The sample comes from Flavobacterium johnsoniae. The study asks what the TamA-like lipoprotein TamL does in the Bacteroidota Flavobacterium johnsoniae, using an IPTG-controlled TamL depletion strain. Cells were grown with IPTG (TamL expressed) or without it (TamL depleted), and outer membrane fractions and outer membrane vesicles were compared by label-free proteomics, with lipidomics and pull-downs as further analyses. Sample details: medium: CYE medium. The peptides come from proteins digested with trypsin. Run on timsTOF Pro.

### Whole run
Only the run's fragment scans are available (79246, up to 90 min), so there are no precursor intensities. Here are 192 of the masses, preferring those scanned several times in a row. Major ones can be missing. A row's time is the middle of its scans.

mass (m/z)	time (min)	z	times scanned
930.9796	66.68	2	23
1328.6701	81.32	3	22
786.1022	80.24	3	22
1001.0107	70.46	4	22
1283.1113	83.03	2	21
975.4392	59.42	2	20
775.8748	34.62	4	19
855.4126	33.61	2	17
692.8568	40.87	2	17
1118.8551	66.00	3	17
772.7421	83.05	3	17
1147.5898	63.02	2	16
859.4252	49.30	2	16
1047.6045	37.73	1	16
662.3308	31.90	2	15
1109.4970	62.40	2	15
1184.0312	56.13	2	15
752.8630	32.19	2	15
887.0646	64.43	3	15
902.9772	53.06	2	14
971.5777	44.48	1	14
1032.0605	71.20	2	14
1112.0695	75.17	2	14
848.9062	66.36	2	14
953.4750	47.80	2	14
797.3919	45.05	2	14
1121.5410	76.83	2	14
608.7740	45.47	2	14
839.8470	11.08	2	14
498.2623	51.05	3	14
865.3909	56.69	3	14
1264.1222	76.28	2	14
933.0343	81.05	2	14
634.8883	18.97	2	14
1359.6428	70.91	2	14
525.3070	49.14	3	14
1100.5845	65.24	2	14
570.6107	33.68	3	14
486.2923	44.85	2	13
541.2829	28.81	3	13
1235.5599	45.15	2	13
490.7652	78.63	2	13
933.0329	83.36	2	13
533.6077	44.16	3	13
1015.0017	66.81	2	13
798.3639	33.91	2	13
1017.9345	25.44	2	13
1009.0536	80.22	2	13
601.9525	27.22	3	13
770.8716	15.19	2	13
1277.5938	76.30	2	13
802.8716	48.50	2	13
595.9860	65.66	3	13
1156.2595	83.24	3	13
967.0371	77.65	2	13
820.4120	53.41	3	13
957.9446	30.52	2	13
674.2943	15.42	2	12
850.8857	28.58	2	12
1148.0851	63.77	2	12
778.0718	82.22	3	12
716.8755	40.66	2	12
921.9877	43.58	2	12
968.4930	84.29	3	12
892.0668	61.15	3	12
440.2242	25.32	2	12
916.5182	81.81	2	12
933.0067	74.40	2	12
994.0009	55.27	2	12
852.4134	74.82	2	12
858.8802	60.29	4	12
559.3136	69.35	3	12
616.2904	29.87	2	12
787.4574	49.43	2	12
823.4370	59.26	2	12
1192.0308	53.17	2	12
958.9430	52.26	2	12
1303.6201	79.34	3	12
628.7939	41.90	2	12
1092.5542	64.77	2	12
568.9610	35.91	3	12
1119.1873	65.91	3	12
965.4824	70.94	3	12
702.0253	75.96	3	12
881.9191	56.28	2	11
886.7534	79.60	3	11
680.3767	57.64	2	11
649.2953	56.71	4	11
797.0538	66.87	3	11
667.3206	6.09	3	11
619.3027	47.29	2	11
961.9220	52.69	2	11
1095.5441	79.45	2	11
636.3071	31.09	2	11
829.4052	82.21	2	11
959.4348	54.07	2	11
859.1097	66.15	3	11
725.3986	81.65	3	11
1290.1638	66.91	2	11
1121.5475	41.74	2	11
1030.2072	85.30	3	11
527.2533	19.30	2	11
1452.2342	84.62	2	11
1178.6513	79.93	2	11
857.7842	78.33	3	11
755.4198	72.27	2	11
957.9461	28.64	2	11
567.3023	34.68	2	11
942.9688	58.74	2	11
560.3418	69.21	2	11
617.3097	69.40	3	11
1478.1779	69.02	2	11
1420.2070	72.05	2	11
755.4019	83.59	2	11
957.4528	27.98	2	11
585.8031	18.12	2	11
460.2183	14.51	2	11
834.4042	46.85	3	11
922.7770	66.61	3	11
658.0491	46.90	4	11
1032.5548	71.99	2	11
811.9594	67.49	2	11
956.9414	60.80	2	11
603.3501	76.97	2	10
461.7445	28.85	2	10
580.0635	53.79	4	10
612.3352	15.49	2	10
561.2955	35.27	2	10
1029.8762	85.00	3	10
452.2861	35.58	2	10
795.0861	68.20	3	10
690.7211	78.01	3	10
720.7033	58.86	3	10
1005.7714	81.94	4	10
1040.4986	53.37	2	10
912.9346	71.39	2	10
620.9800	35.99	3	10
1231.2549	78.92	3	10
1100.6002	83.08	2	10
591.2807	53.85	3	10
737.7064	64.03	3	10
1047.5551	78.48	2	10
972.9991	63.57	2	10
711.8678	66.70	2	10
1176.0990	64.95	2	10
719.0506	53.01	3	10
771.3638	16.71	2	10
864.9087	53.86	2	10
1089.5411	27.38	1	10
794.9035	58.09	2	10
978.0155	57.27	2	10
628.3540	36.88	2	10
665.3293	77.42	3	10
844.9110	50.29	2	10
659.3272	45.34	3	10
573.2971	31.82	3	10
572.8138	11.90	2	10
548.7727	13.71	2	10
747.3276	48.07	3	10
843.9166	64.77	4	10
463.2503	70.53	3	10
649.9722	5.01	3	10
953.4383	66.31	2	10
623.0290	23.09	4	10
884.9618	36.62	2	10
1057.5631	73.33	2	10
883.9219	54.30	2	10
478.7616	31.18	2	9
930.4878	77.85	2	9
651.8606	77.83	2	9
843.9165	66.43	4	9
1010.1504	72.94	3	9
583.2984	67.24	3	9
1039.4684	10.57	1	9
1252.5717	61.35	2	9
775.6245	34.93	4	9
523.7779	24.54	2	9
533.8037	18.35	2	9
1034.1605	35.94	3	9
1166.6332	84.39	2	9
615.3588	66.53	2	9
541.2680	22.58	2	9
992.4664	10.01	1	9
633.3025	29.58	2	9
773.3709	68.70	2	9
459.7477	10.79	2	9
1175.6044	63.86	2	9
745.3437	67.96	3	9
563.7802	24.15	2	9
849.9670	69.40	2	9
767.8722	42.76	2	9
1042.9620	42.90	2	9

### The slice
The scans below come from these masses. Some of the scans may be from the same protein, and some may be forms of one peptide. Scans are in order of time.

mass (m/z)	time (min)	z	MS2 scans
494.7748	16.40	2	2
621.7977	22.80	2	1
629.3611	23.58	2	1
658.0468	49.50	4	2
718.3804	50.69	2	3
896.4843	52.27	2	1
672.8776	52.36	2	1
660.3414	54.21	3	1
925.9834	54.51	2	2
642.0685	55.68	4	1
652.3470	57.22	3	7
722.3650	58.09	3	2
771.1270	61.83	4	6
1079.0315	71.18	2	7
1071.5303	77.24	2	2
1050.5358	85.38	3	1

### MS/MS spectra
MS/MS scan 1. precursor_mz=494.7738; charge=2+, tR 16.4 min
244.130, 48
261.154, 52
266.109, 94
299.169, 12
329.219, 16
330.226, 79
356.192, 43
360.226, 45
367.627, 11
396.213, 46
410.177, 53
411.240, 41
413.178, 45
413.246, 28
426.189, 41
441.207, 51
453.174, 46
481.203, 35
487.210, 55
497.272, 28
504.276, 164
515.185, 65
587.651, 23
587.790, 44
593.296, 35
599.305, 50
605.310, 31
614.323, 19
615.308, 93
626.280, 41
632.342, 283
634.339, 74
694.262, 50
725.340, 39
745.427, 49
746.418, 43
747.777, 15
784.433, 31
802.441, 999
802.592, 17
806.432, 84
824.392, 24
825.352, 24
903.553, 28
ID: SVGLQGSVNK (0.99)
What each peak is: {"261.15": "y2+", "360.23": "y3+", "504.28": "y5+", "632.34": "y6+", "745.43": "y7+", "802.44": "y8+", "244.13": "b3+", "614.32": "y6-H2O+", "615.31": "y6-NH3+", "784.43": "y8-H2O+", "299.17": "internal GLQ", "356.19": "internal GLQG"}

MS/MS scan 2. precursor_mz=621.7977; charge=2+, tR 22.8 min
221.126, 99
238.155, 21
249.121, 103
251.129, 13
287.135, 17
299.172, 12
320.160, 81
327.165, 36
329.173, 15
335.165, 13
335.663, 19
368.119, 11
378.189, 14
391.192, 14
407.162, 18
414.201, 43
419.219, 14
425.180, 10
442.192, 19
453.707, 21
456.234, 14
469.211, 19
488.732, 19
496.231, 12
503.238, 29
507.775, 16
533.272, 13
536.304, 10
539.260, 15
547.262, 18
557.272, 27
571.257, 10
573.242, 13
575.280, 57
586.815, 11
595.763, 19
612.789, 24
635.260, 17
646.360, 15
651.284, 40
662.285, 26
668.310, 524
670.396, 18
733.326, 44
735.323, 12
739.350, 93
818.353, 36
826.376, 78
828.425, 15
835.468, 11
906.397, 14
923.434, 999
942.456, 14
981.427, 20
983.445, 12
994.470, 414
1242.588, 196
ID: TFAPSAPGHDSR (0.99)
What each peak is: {"571.26": "y5+", "668.31": "y6+", "739.35": "y7+", "826.38": "y8+", "923.43": "y9+", "994.47": "y10+", "249.12": "b2+", "320.16": "b3+", "575.28": "b6+", "981.43": "b10+", "496.23": "y4-H2O+", "651.28": "y6-NH3+", "906.40": "y9-NH3+", "453.71": "y9-NH3++", "488.73": "y10-H2O++", "557.27": "b6-H2O+", "221.13": "a2+", "612.79": "parent-H2O++", "1242.59": "parent+", "327.17": "internal APSA", "547.26": "internal PSAPGH"}

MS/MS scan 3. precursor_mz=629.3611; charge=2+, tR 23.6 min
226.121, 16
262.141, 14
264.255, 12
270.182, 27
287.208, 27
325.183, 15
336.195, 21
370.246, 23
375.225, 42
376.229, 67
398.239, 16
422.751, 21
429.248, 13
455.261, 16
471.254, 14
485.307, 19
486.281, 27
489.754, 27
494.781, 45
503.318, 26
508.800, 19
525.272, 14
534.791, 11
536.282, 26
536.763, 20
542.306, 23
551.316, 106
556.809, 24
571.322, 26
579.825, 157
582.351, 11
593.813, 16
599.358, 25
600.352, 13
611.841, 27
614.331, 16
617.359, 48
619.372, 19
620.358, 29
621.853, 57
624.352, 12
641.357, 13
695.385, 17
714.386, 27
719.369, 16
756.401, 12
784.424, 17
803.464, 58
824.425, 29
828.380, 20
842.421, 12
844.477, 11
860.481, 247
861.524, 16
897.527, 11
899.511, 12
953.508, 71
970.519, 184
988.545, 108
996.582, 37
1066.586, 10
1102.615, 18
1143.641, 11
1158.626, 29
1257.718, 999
ID: VGLQGSVNKIDK (0.99)
What each peak is: {"262.14": "y2+", "375.23": "y3+", "503.32": "y4+", "617.36": "y5+", "803.46": "y7+", "860.48": "y8+", "988.55": "y9+", "494.78": "y9++", "551.32": "y10++", "1158.63": "y11+", "579.83": "y11++", "270.18": "b3+", "398.24": "b4+", "455.26": "b5+", "641.36": "b7+", "996.58": "b10+", "485.31": "y4-H2O+", "599.36": "y5-H2O+", "970.52": "y9-H2O+", "542.31": "y10-H2O++", "571.32": "y11-NH3++", "525.27": "b6-NH3+", "370.25": "a4+", "620.36": "parent-H2O++", "1257.72": "parent+", "429.25": "internal SVNK", "471.25": "internal NKID"}

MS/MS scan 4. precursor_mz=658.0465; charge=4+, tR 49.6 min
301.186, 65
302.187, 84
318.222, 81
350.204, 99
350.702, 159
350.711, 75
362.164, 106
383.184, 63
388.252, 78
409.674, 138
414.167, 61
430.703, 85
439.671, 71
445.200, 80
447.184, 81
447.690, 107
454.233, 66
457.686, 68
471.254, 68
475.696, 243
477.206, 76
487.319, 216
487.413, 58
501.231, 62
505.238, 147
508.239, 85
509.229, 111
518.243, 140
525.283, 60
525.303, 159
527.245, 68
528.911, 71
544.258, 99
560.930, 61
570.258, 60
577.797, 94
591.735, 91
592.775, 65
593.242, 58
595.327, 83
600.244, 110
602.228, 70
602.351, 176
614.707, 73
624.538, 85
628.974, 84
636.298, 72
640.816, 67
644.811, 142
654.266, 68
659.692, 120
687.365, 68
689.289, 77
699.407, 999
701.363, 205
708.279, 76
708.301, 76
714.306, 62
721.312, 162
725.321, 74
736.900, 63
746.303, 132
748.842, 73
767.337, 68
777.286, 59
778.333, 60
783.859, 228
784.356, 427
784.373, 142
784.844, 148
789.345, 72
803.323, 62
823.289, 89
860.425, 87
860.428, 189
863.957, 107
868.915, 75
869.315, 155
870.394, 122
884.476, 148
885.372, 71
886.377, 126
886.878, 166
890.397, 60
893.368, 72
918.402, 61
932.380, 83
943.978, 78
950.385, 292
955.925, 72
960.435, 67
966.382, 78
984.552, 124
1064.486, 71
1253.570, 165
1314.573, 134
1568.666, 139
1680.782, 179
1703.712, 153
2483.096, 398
ID: FGGKDTDGDGIYDKDDAC(cam)PDVAGLK (0.99)
What each peak is: {"388.25": "y4+", "487.32": "y5+", "602.35": "y6+", "699.41": "y7+", "350.20": "y7++", "644.81": "y12++", "783.86": "y14++", "868.92": "y16++", "505.24": "b5+", "721.31": "b7+", "778.33": "b8+", "893.37": "b9+", "447.18": "b9++", "950.39": "b10+", "475.70": "b10++", "2483.10": "b24+", "636.30": "y12-NH3++", "932.38": "b10-H2O+", "784.36": "y14++ M+1"}

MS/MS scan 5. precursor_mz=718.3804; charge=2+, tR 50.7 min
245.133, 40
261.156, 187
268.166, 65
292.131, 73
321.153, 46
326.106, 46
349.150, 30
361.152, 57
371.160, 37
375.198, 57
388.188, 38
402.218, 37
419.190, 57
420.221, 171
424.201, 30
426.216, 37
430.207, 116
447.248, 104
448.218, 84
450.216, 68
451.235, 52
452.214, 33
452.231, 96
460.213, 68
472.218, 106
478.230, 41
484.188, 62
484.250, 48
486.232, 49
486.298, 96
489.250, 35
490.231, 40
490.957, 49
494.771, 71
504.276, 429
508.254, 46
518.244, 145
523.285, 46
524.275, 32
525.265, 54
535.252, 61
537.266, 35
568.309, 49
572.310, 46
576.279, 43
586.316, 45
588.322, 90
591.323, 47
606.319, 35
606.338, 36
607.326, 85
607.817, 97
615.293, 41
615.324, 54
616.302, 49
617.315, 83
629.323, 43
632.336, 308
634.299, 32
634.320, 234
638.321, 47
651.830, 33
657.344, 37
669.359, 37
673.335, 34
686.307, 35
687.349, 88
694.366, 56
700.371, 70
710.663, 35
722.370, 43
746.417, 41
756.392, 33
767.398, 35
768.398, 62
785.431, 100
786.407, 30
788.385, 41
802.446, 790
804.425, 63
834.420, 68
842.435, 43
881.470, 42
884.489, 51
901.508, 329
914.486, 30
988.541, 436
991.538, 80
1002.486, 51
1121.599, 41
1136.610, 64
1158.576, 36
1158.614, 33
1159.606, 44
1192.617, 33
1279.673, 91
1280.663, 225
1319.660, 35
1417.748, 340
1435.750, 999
Compared with scan 1, the neutral mass is about 447.21 Da heavier. The peaks in common include scan 1's y2+, y5+, y6+ and y8+. Shifted by that mass: scan 1's y7+ to 1192.62 (y12+ here).
ID: VGSGFSVGLQGSVNK (0.99)
What each peak is: {"261.16": "y2+", "447.25": "y4+", "504.28": "y5+", "632.34": "y6+", "802.45": "y8+", "901.51": "y9+", "988.54": "y10+", "494.77": "y10++", "568.31": "y11++", "1192.62": "y12+", "1279.67": "y13+", "448.22": "b5+", "535.25": "b6+", "634.32": "b7+", "804.43": "b9+", "884.49": "y9-NH3+", "1319.66": "y14-NH3+", "430.21": "b5-H2O+", "616.30": "b7-H2O+", "673.34": "b8-H2O+", "786.41": "b9-H2O+", "914.49": "b10-H2O+", "1158.58": "b13-NH3+", "420.22": "a5+", "1435.75": "parent+", "292.13": "internal SGF", "349.15": "internal GSGF"}

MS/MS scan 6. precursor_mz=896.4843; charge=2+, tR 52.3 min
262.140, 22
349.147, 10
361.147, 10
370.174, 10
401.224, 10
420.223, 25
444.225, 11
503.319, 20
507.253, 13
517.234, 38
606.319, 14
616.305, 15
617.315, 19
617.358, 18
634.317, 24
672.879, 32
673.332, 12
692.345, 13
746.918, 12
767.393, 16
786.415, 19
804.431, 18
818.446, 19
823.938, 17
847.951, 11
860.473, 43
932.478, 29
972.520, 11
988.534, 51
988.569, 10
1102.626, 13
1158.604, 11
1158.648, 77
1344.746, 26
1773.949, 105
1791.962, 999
Relative to scan 5, the neutral mass is about 356.21 Da heavier. Shared peaks include scan 5's b7+ and b9+. Moved by the same mass: that scan's y2+ to 617.36 (y5+ here), y5+ to 860.47 (y8+ here), y6+ to 988.53 (y9+ here), y8+ to 1158.65 (y11+ here), y10+ to 1344.75 (y13+ here).
ID: VGSGFSVGLQGSVNKIDK (0.90)
What each peak is: {"262.14": "y2+", "503.32": "y4+", "617.36": "y5+", "860.47": "y8+", "988.53": "y9+", "1158.65": "y11+", "1344.75": "y13+", "672.88": "y13++", "818.45": "y16++", "634.32": "b7+", "804.43": "b9+", "932.48": "b10+", "517.23": "b6-H2O+", "616.31": "b7-H2O+", "673.33": "b8-H2O+", "786.42": "b9-H2O+", "1791.96": "parent+"}

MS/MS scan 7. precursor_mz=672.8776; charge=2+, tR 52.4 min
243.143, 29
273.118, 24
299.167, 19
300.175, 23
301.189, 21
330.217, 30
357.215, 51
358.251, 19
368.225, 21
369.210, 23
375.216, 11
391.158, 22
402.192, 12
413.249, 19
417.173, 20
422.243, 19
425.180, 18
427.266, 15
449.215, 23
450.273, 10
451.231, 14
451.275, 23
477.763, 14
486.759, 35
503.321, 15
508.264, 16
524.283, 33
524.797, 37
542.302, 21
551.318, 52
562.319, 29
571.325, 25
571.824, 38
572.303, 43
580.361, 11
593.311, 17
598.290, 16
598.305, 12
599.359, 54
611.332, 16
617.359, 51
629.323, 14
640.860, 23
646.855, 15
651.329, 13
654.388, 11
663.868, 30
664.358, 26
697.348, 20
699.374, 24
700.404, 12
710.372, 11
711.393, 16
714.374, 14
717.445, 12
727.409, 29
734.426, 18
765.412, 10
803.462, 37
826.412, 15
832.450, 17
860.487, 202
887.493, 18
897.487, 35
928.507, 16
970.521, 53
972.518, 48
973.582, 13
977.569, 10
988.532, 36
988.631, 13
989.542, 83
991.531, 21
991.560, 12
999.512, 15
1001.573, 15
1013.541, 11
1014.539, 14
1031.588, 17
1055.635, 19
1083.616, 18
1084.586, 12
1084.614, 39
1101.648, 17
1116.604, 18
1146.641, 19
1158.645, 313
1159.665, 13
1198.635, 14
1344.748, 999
Relative to scan 3, this peptide measures about 87.03 Da heavier. The peaks in common include scan 3's y3+, y4+, y5+, y7+, y8+, y9+, y10++ and y11+. Shifted by that mass: scan 3's b3+ to 357.22 (b4+ here), b5+ to 542.30 (b6+ here), b10+ to 1083.62 (b11+ here).
ID: SVGLQGSVNKIDK (0.99)
What each peak is: {"375.22": "y3+", "503.32": "y4+", "617.36": "y5+", "803.46": "y7+", "860.49": "y8+", "988.53": "y9+", "1101.65": "y10+", "551.32": "y10++", "1158.65": "y11+", "357.22": "b4+", "542.30": "b6+", "629.32": "b7+", "970.52": "b10+", "1083.62": "b11+", "1198.64": "b12+", "599.36": "y5-H2O+", "1084.59": "y10-NH3+", "571.33": "y11-NH3++", "524.28": "b6-H2O+", "710.37": "b8-H2O+", "663.87": "parent-H2O++", "664.36": "parent-NH3++", "1344.75": "parent+", "273.12": "internal QGS"}

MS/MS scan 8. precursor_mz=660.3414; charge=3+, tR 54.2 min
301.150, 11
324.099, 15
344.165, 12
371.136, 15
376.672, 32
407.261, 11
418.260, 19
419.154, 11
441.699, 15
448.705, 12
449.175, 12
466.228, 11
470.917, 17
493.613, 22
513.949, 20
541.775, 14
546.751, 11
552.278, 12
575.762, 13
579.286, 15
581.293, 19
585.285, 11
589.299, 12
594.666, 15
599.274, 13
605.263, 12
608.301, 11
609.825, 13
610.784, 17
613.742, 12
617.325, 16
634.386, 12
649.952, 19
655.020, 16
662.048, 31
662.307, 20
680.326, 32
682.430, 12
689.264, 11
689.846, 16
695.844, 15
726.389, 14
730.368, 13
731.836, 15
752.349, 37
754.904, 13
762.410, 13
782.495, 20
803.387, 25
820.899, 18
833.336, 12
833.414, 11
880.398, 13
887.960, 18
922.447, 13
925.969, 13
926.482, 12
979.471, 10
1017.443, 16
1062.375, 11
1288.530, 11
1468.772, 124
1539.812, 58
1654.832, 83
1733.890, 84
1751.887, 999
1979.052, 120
ID: AGVPDAPSHFQHTAGLVFK (0.70) / anything else (0.30)
What each peak is: {"634.39": "y6+", "1468.77": "y13+", "1539.81": "y14+", "1654.83": "y15+", "1751.89": "y16+", "925.97": "y17++", "608.30": "b7+", "979.47": "b10+", "726.39": "y13-NH3++", "1733.89": "y16-H2O+"}

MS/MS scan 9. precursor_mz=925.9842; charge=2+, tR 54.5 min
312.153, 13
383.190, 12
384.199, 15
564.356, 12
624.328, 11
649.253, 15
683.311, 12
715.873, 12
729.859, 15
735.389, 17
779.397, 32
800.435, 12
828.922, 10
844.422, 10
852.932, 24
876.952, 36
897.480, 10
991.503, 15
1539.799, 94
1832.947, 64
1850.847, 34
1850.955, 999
ID: VPDAPSHFQHTAGLVFK (0.85) / anything else (0.15)
What each peak is: {"1539.80": "y14+", "312.15": "b3+", "383.19": "b4+", "729.86": "b14++", "779.40": "b15++", "852.93": "b16++", "844.42": "b16-NH3++", "1850.96": "parent+"}

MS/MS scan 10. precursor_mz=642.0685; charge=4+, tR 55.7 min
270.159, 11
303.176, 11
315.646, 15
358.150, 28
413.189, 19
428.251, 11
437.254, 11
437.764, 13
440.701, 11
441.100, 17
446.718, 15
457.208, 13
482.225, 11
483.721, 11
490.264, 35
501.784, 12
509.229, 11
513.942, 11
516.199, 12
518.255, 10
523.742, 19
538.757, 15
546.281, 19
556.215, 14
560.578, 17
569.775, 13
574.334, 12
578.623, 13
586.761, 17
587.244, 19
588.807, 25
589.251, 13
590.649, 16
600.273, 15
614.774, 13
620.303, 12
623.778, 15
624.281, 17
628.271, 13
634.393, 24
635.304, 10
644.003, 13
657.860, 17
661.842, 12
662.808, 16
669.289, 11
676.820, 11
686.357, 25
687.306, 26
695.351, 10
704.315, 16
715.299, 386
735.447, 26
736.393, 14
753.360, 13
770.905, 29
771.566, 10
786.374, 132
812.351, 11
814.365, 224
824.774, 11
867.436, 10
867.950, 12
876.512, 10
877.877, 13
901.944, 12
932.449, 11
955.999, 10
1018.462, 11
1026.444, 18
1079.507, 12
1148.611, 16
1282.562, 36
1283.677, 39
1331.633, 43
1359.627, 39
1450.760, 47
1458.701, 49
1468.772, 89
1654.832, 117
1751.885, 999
ID: DREDAAGVPDAPSHFQHTAGLVFK (0.90)
What each peak is: {"634.39": "y6+", "735.45": "y7+", "686.36": "y12++", "1468.77": "y13+", "490.26": "y13+++", "513.94": "y14+++", "1654.83": "y15+", "1751.89": "y16+", "516.20": "b4+", "587.24": "b5+", "715.30": "b7+", "358.15": "b7++", "814.37": "b8+", "1026.44": "b10+", "687.31": "b20+++", "1450.76": "y13-H2O+", "867.44": "y16-H2O++", "867.95": "y16-NH3++", "589.25": "b12-NH3++", "786.37": "a8+"}

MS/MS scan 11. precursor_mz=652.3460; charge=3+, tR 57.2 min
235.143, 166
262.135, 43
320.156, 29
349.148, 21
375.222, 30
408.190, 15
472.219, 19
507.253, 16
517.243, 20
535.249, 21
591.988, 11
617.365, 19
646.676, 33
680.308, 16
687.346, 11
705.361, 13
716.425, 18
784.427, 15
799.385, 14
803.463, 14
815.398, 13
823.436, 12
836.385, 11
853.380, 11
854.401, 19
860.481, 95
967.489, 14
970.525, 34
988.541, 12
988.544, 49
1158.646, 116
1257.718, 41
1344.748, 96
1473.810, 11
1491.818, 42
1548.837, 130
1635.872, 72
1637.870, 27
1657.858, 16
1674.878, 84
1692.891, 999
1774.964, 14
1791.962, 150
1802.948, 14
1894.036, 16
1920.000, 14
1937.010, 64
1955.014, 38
Relative to scan 6, the neutral mass is about 163.06 Da heavier. The peaks in common include that scan's y2+, y5+, y8+, y9+, y11+ and y13+. Shifted by that mass: scan 6's b9+ to 967.49 (b10+ here).
ID: YVGSGFSVGLQGSVNKIDK (0.99)
What each peak is: {"262.14": "y2+", "375.22": "y3+", "617.37": "y5+", "716.43": "y6+", "803.46": "y7+", "860.48": "y8+", "988.54": "y9+", "1158.65": "y11+", "1257.72": "y12+", "1344.75": "y13+", "1491.82": "y14+", "1548.84": "y15+", "1635.87": "y16+", "1692.89": "y17+", "1791.96": "y18+", "320.16": "b3+", "854.40": "b9+", "967.49": "b10+", "970.53": "y9-H2O+", "1473.81": "y14-H2O+", "1674.88": "y17-H2O+", "680.31": "b7-H2O+", "836.39": "b9-H2O+", "235.14": "a2+", "646.68": "parent-NH3+++", "1955.01": "parent+", "349.15": "internal GSGF"}

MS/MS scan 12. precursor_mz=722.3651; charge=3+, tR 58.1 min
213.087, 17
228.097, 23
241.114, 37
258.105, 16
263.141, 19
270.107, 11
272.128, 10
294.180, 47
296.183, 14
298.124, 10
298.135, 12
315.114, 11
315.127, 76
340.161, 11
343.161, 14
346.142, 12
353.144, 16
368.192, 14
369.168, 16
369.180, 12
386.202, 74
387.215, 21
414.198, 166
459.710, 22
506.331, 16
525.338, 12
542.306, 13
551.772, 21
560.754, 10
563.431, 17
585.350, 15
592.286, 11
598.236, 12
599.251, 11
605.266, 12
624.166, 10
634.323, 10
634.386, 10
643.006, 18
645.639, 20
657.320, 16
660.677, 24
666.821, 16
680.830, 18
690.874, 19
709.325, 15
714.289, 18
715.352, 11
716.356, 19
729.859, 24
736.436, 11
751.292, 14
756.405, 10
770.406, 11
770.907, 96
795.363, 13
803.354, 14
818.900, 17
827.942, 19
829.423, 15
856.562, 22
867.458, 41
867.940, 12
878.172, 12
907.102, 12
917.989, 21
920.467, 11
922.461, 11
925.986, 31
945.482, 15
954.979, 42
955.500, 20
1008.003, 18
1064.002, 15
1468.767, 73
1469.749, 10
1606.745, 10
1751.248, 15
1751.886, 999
Against scan 10, this peptide measures about 400.17 Da lighter. Recurring here: scan 10's y6+, y13+ and y16+. Shifted by that mass: scan 10's b7+ to 315.13 (b4+ here), b8+ to 414.20 (b5+ here).
ID: DAAGVPDAPSHFQHTAGLVFK (0.90)
What each peak is: {"294.18": "y2+", "506.33": "y4+", "634.39": "y6+", "1468.77": "y13+", "770.41": "y14++", "1751.89": "y16+", "925.99": "y17++", "258.11": "b3+", "315.13": "b4+", "414.20": "b5+", "634.32": "y11-NH3++", "867.94": "y16-NH3++", "945.48": "y18-H2O++", "386.20": "a5+", "716.36": "parent-H2O+++", "213.09": "internal PD", "605.27": "internal PDAPSH"}

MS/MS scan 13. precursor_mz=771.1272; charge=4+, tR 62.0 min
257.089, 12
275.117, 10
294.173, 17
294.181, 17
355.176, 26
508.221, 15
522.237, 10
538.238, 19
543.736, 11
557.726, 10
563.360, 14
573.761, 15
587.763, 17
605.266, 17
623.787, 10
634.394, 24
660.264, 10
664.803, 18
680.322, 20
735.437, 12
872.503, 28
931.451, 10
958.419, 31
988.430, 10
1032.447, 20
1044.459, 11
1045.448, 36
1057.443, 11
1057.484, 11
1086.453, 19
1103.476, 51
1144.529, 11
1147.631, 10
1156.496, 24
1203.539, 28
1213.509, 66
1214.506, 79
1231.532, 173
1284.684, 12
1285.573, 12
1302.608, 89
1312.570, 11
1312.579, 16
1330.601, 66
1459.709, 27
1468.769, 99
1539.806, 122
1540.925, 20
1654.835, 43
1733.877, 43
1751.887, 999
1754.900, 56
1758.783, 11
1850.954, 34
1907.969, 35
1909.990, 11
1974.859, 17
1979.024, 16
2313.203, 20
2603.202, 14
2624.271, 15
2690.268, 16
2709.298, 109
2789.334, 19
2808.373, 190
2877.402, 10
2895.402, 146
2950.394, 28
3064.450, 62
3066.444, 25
Compared with scan 10, the neutral mass is about 516.23 Da heavier. Recurring here: that scan's y6+, y7+, y13+, y15+ and y16+. Shifted by that mass: scan 10's b4+ to 1032.45 (b9+ here), b5+ to 1103.48 (b10+ here), b7+ to 1231.53 (b12+ here), b8+ to 1330.60 (b13+ here).
ID: WSVSGDREDAAGVPDAPSHFQHTAGLVFK (0.99)
What each peak is: {"294.18": "y2+", "563.36": "y5+", "634.39": "y6+", "735.44": "y7+", "872.50": "y8+", "1147.63": "y10+", "1284.68": "y11+", "1468.77": "y13+", "1539.81": "y14+", "1654.84": "y15+", "1751.89": "y16+", "1850.95": "y17+", "1907.97": "y18+", "1979.02": "y19+", "2709.30": "y26+", "2808.37": "y27+", "2895.40": "y28+", "1032.45": "b9+", "1103.48": "b10+", "587.76": "b11++", "1231.53": "b12+", "1330.60": "b13+", "1733.88": "y16-H2O+", "2877.40": "y28-H2O+", "355.18": "b3-H2O+", "1086.45": "b10-NH3+", "1156.50": "b11-H2O+", "1214.51": "b12-NH3+", "1312.58": "b13-H2O+", "1203.54": "a12+", "1302.61": "a13+", "605.27": "internal PDAPSH"}

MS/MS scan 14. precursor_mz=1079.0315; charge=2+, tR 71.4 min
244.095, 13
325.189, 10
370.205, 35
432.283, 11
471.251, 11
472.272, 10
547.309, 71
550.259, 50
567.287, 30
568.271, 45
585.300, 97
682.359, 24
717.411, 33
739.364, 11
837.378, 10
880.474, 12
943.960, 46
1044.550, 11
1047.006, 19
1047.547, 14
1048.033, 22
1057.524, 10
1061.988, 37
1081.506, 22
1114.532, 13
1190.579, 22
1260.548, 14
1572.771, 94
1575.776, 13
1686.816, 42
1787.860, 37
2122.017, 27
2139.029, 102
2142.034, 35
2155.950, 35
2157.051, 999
ID: GNVVTNPGDLM(ox)YYGIDATIK (0.99)
What each peak is: {"432.28": "y4+", "547.31": "y5+", "717.41": "y7+", "880.47": "y8+", "1190.58": "y10+", "1572.77": "y14+", "1686.82": "y15+", "1787.86": "y16+", "943.96": "y17++", "370.21": "b4+", "471.25": "b5+", "585.30": "b6+", "682.36": "b7+", "739.36": "b8+", "1114.53": "b11+", "567.29": "b6-H2O+", "568.27": "b6-NH3+", "837.38": "b9-NH3+", "1260.55": "b12-NH3+", "2157.05": "parent+"}

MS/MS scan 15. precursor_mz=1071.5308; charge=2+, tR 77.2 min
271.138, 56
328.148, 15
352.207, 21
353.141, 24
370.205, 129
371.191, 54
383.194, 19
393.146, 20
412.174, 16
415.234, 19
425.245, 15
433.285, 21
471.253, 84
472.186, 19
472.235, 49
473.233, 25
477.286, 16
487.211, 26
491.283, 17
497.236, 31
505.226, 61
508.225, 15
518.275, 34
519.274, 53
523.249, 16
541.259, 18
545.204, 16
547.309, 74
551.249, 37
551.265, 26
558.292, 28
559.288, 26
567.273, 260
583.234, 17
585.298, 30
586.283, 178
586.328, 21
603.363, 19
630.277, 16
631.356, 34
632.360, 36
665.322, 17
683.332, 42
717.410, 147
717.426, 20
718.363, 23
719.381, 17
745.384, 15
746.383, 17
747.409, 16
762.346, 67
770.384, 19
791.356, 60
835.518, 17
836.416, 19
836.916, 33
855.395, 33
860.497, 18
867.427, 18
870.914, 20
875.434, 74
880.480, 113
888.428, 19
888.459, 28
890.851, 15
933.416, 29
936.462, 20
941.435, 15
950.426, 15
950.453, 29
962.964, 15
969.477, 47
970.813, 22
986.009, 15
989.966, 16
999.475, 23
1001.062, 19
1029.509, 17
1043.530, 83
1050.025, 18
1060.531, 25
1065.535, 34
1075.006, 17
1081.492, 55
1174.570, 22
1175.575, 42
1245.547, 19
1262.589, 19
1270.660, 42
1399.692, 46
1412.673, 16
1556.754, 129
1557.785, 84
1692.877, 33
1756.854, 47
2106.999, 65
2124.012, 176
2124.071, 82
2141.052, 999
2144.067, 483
Relative to scan 14, this peptide measures about 15.00 Da lighter. The peaks in common include that scan's b4+, b5+, y5+, y7+ and y8+. Moved by the same mass, divided by the ion's charge: that scan's y17++ to 936.46.
ID: GNVVTN(deam)PGDLMYYGIDATIK (0.90)
What each peak is: {"547.31": "y5+", "717.41": "y7+", "880.48": "y8+", "1043.53": "y9+", "1174.57": "y10+", "1556.75": "y14+", "836.42": "y15++", "936.46": "y17++", "986.01": "y18++", "271.14": "b3+", "370.21": "b4+", "471.25": "b5+", "586.28": "b6+", "683.33": "b7+", "855.40": "b9+", "1262.59": "b12+", "1270.66": "y11-NH3+", "770.38": "y14-NH3++", "665.32": "b7-H2O+", "950.45": "b10-H2O+", "1081.49": "b11-H2O+", "1245.55": "b12-NH3+", "383.19": "internal PGDL", "497.24": "internal YYGI", "836.92": "y15++ M+1"}

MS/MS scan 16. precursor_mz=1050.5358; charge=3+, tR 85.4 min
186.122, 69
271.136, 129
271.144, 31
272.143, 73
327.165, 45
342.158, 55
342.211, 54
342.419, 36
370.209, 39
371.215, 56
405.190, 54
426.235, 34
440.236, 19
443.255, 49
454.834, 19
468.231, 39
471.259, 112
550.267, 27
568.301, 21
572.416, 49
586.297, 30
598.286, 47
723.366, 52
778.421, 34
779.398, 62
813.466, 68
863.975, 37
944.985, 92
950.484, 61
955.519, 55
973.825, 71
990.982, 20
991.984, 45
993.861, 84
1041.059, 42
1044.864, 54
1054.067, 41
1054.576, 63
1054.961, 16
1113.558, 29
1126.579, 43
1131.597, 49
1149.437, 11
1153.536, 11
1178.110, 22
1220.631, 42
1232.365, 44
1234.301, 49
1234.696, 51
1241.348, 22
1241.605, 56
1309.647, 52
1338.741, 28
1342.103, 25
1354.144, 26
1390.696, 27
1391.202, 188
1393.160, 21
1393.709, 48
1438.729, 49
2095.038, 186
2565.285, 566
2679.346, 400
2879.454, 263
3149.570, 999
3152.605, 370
Relative to scan 14, this peptide measures about 992.54 Da heavier. Recurring here: scan 14's b4+ and b5+. Moved by the same mass: that scan's y14+ to 2565.29 (y22+ here), y15+ to 2679.35 (y23+ here).
ID: GNVVTNPGDLMYYGIDATIKYSFQELIK (0.60) / anything else (0.40)
What each peak is: {"778.42": "y13++", "2565.29": "y22+", "2679.35": "y23+", "1390.70": "y24++", "2879.45": "y25+", "271.14": "b3+", "370.21": "b4+", "471.26": "b5+", "342.21": "a4+", "1044.86": "parent-NH3+++", "3149.57": "parent+"}

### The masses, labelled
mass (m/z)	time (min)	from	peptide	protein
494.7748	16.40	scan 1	SVGLQGSVNK	OmpA/MotB domain protein (A5FM39)
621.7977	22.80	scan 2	TFAPSAPGHDSR	OmpA/MotB domain protein (A5FM39)
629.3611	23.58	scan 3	VGLQGSVNKIDK	OmpA/MotB domain protein (A5FM39)
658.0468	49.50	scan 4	FGGKDTDGDGIYDKDDAC(cam)PDVAGLK	OmpA/MotB domain protein (A5FM39)
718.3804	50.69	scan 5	VGSGFSVGLQGSVNK	OmpA/MotB domain protein (A5FM39)
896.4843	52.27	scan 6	VGSGFSVGLQGSVNKIDK	OmpA/MotB domain protein (A5FM39)
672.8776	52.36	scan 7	SVGLQGSVNKIDK	OmpA/MotB domain protein (A5FM39)
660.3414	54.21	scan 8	AGVPDAPSHFQHTAGLVFK (uncertain)	OmpA/MotB domain protein (A5FM39), if the peptide is right
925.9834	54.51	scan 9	VPDAPSHFQHTAGLVFK	OmpA/MotB domain protein (A5FM39)
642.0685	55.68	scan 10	DREDAAGVPDAPSHFQHTAGLVFK	OmpA/MotB domain protein (A5FM39)
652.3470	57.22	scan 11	YVGSGFSVGLQGSVNKIDK	OmpA/MotB domain protein (A5FM39)
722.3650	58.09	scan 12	DAAGVPDAPSHFQHTAGLVFK	OmpA/MotB domain protein (A5FM39)
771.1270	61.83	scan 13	WSVSGDREDAAGVPDAPSHFQHTAGLVFK	OmpA/MotB domain protein (A5FM39)
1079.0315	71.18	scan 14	GNVVTNPGDLM(ox)YYGIDATIK	OmpA/MotB domain protein (A5FM39)
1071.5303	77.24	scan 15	GNVVTN(deam)PGDLMYYGIDATIK	OmpA/MotB domain protein (A5FM39)
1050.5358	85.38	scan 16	GNVVTNPGDLMYYGIDATIKYSFQELIK (uncertain)	OmpA/MotB domain protein (A5FM39), if the peptide is right

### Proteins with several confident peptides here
- Scans 1, 2, 3, 4, 5, 6, 7, 9, 10, 11, 12, 13, 14 and 15: 13 peptides of OmpA/MotB domain protein (Fjoh_0697, A5FM39). These scans cover residues 78-96, 99-130 and 187-240 of its 487 residues. Scans 8 and 16 may belong here too.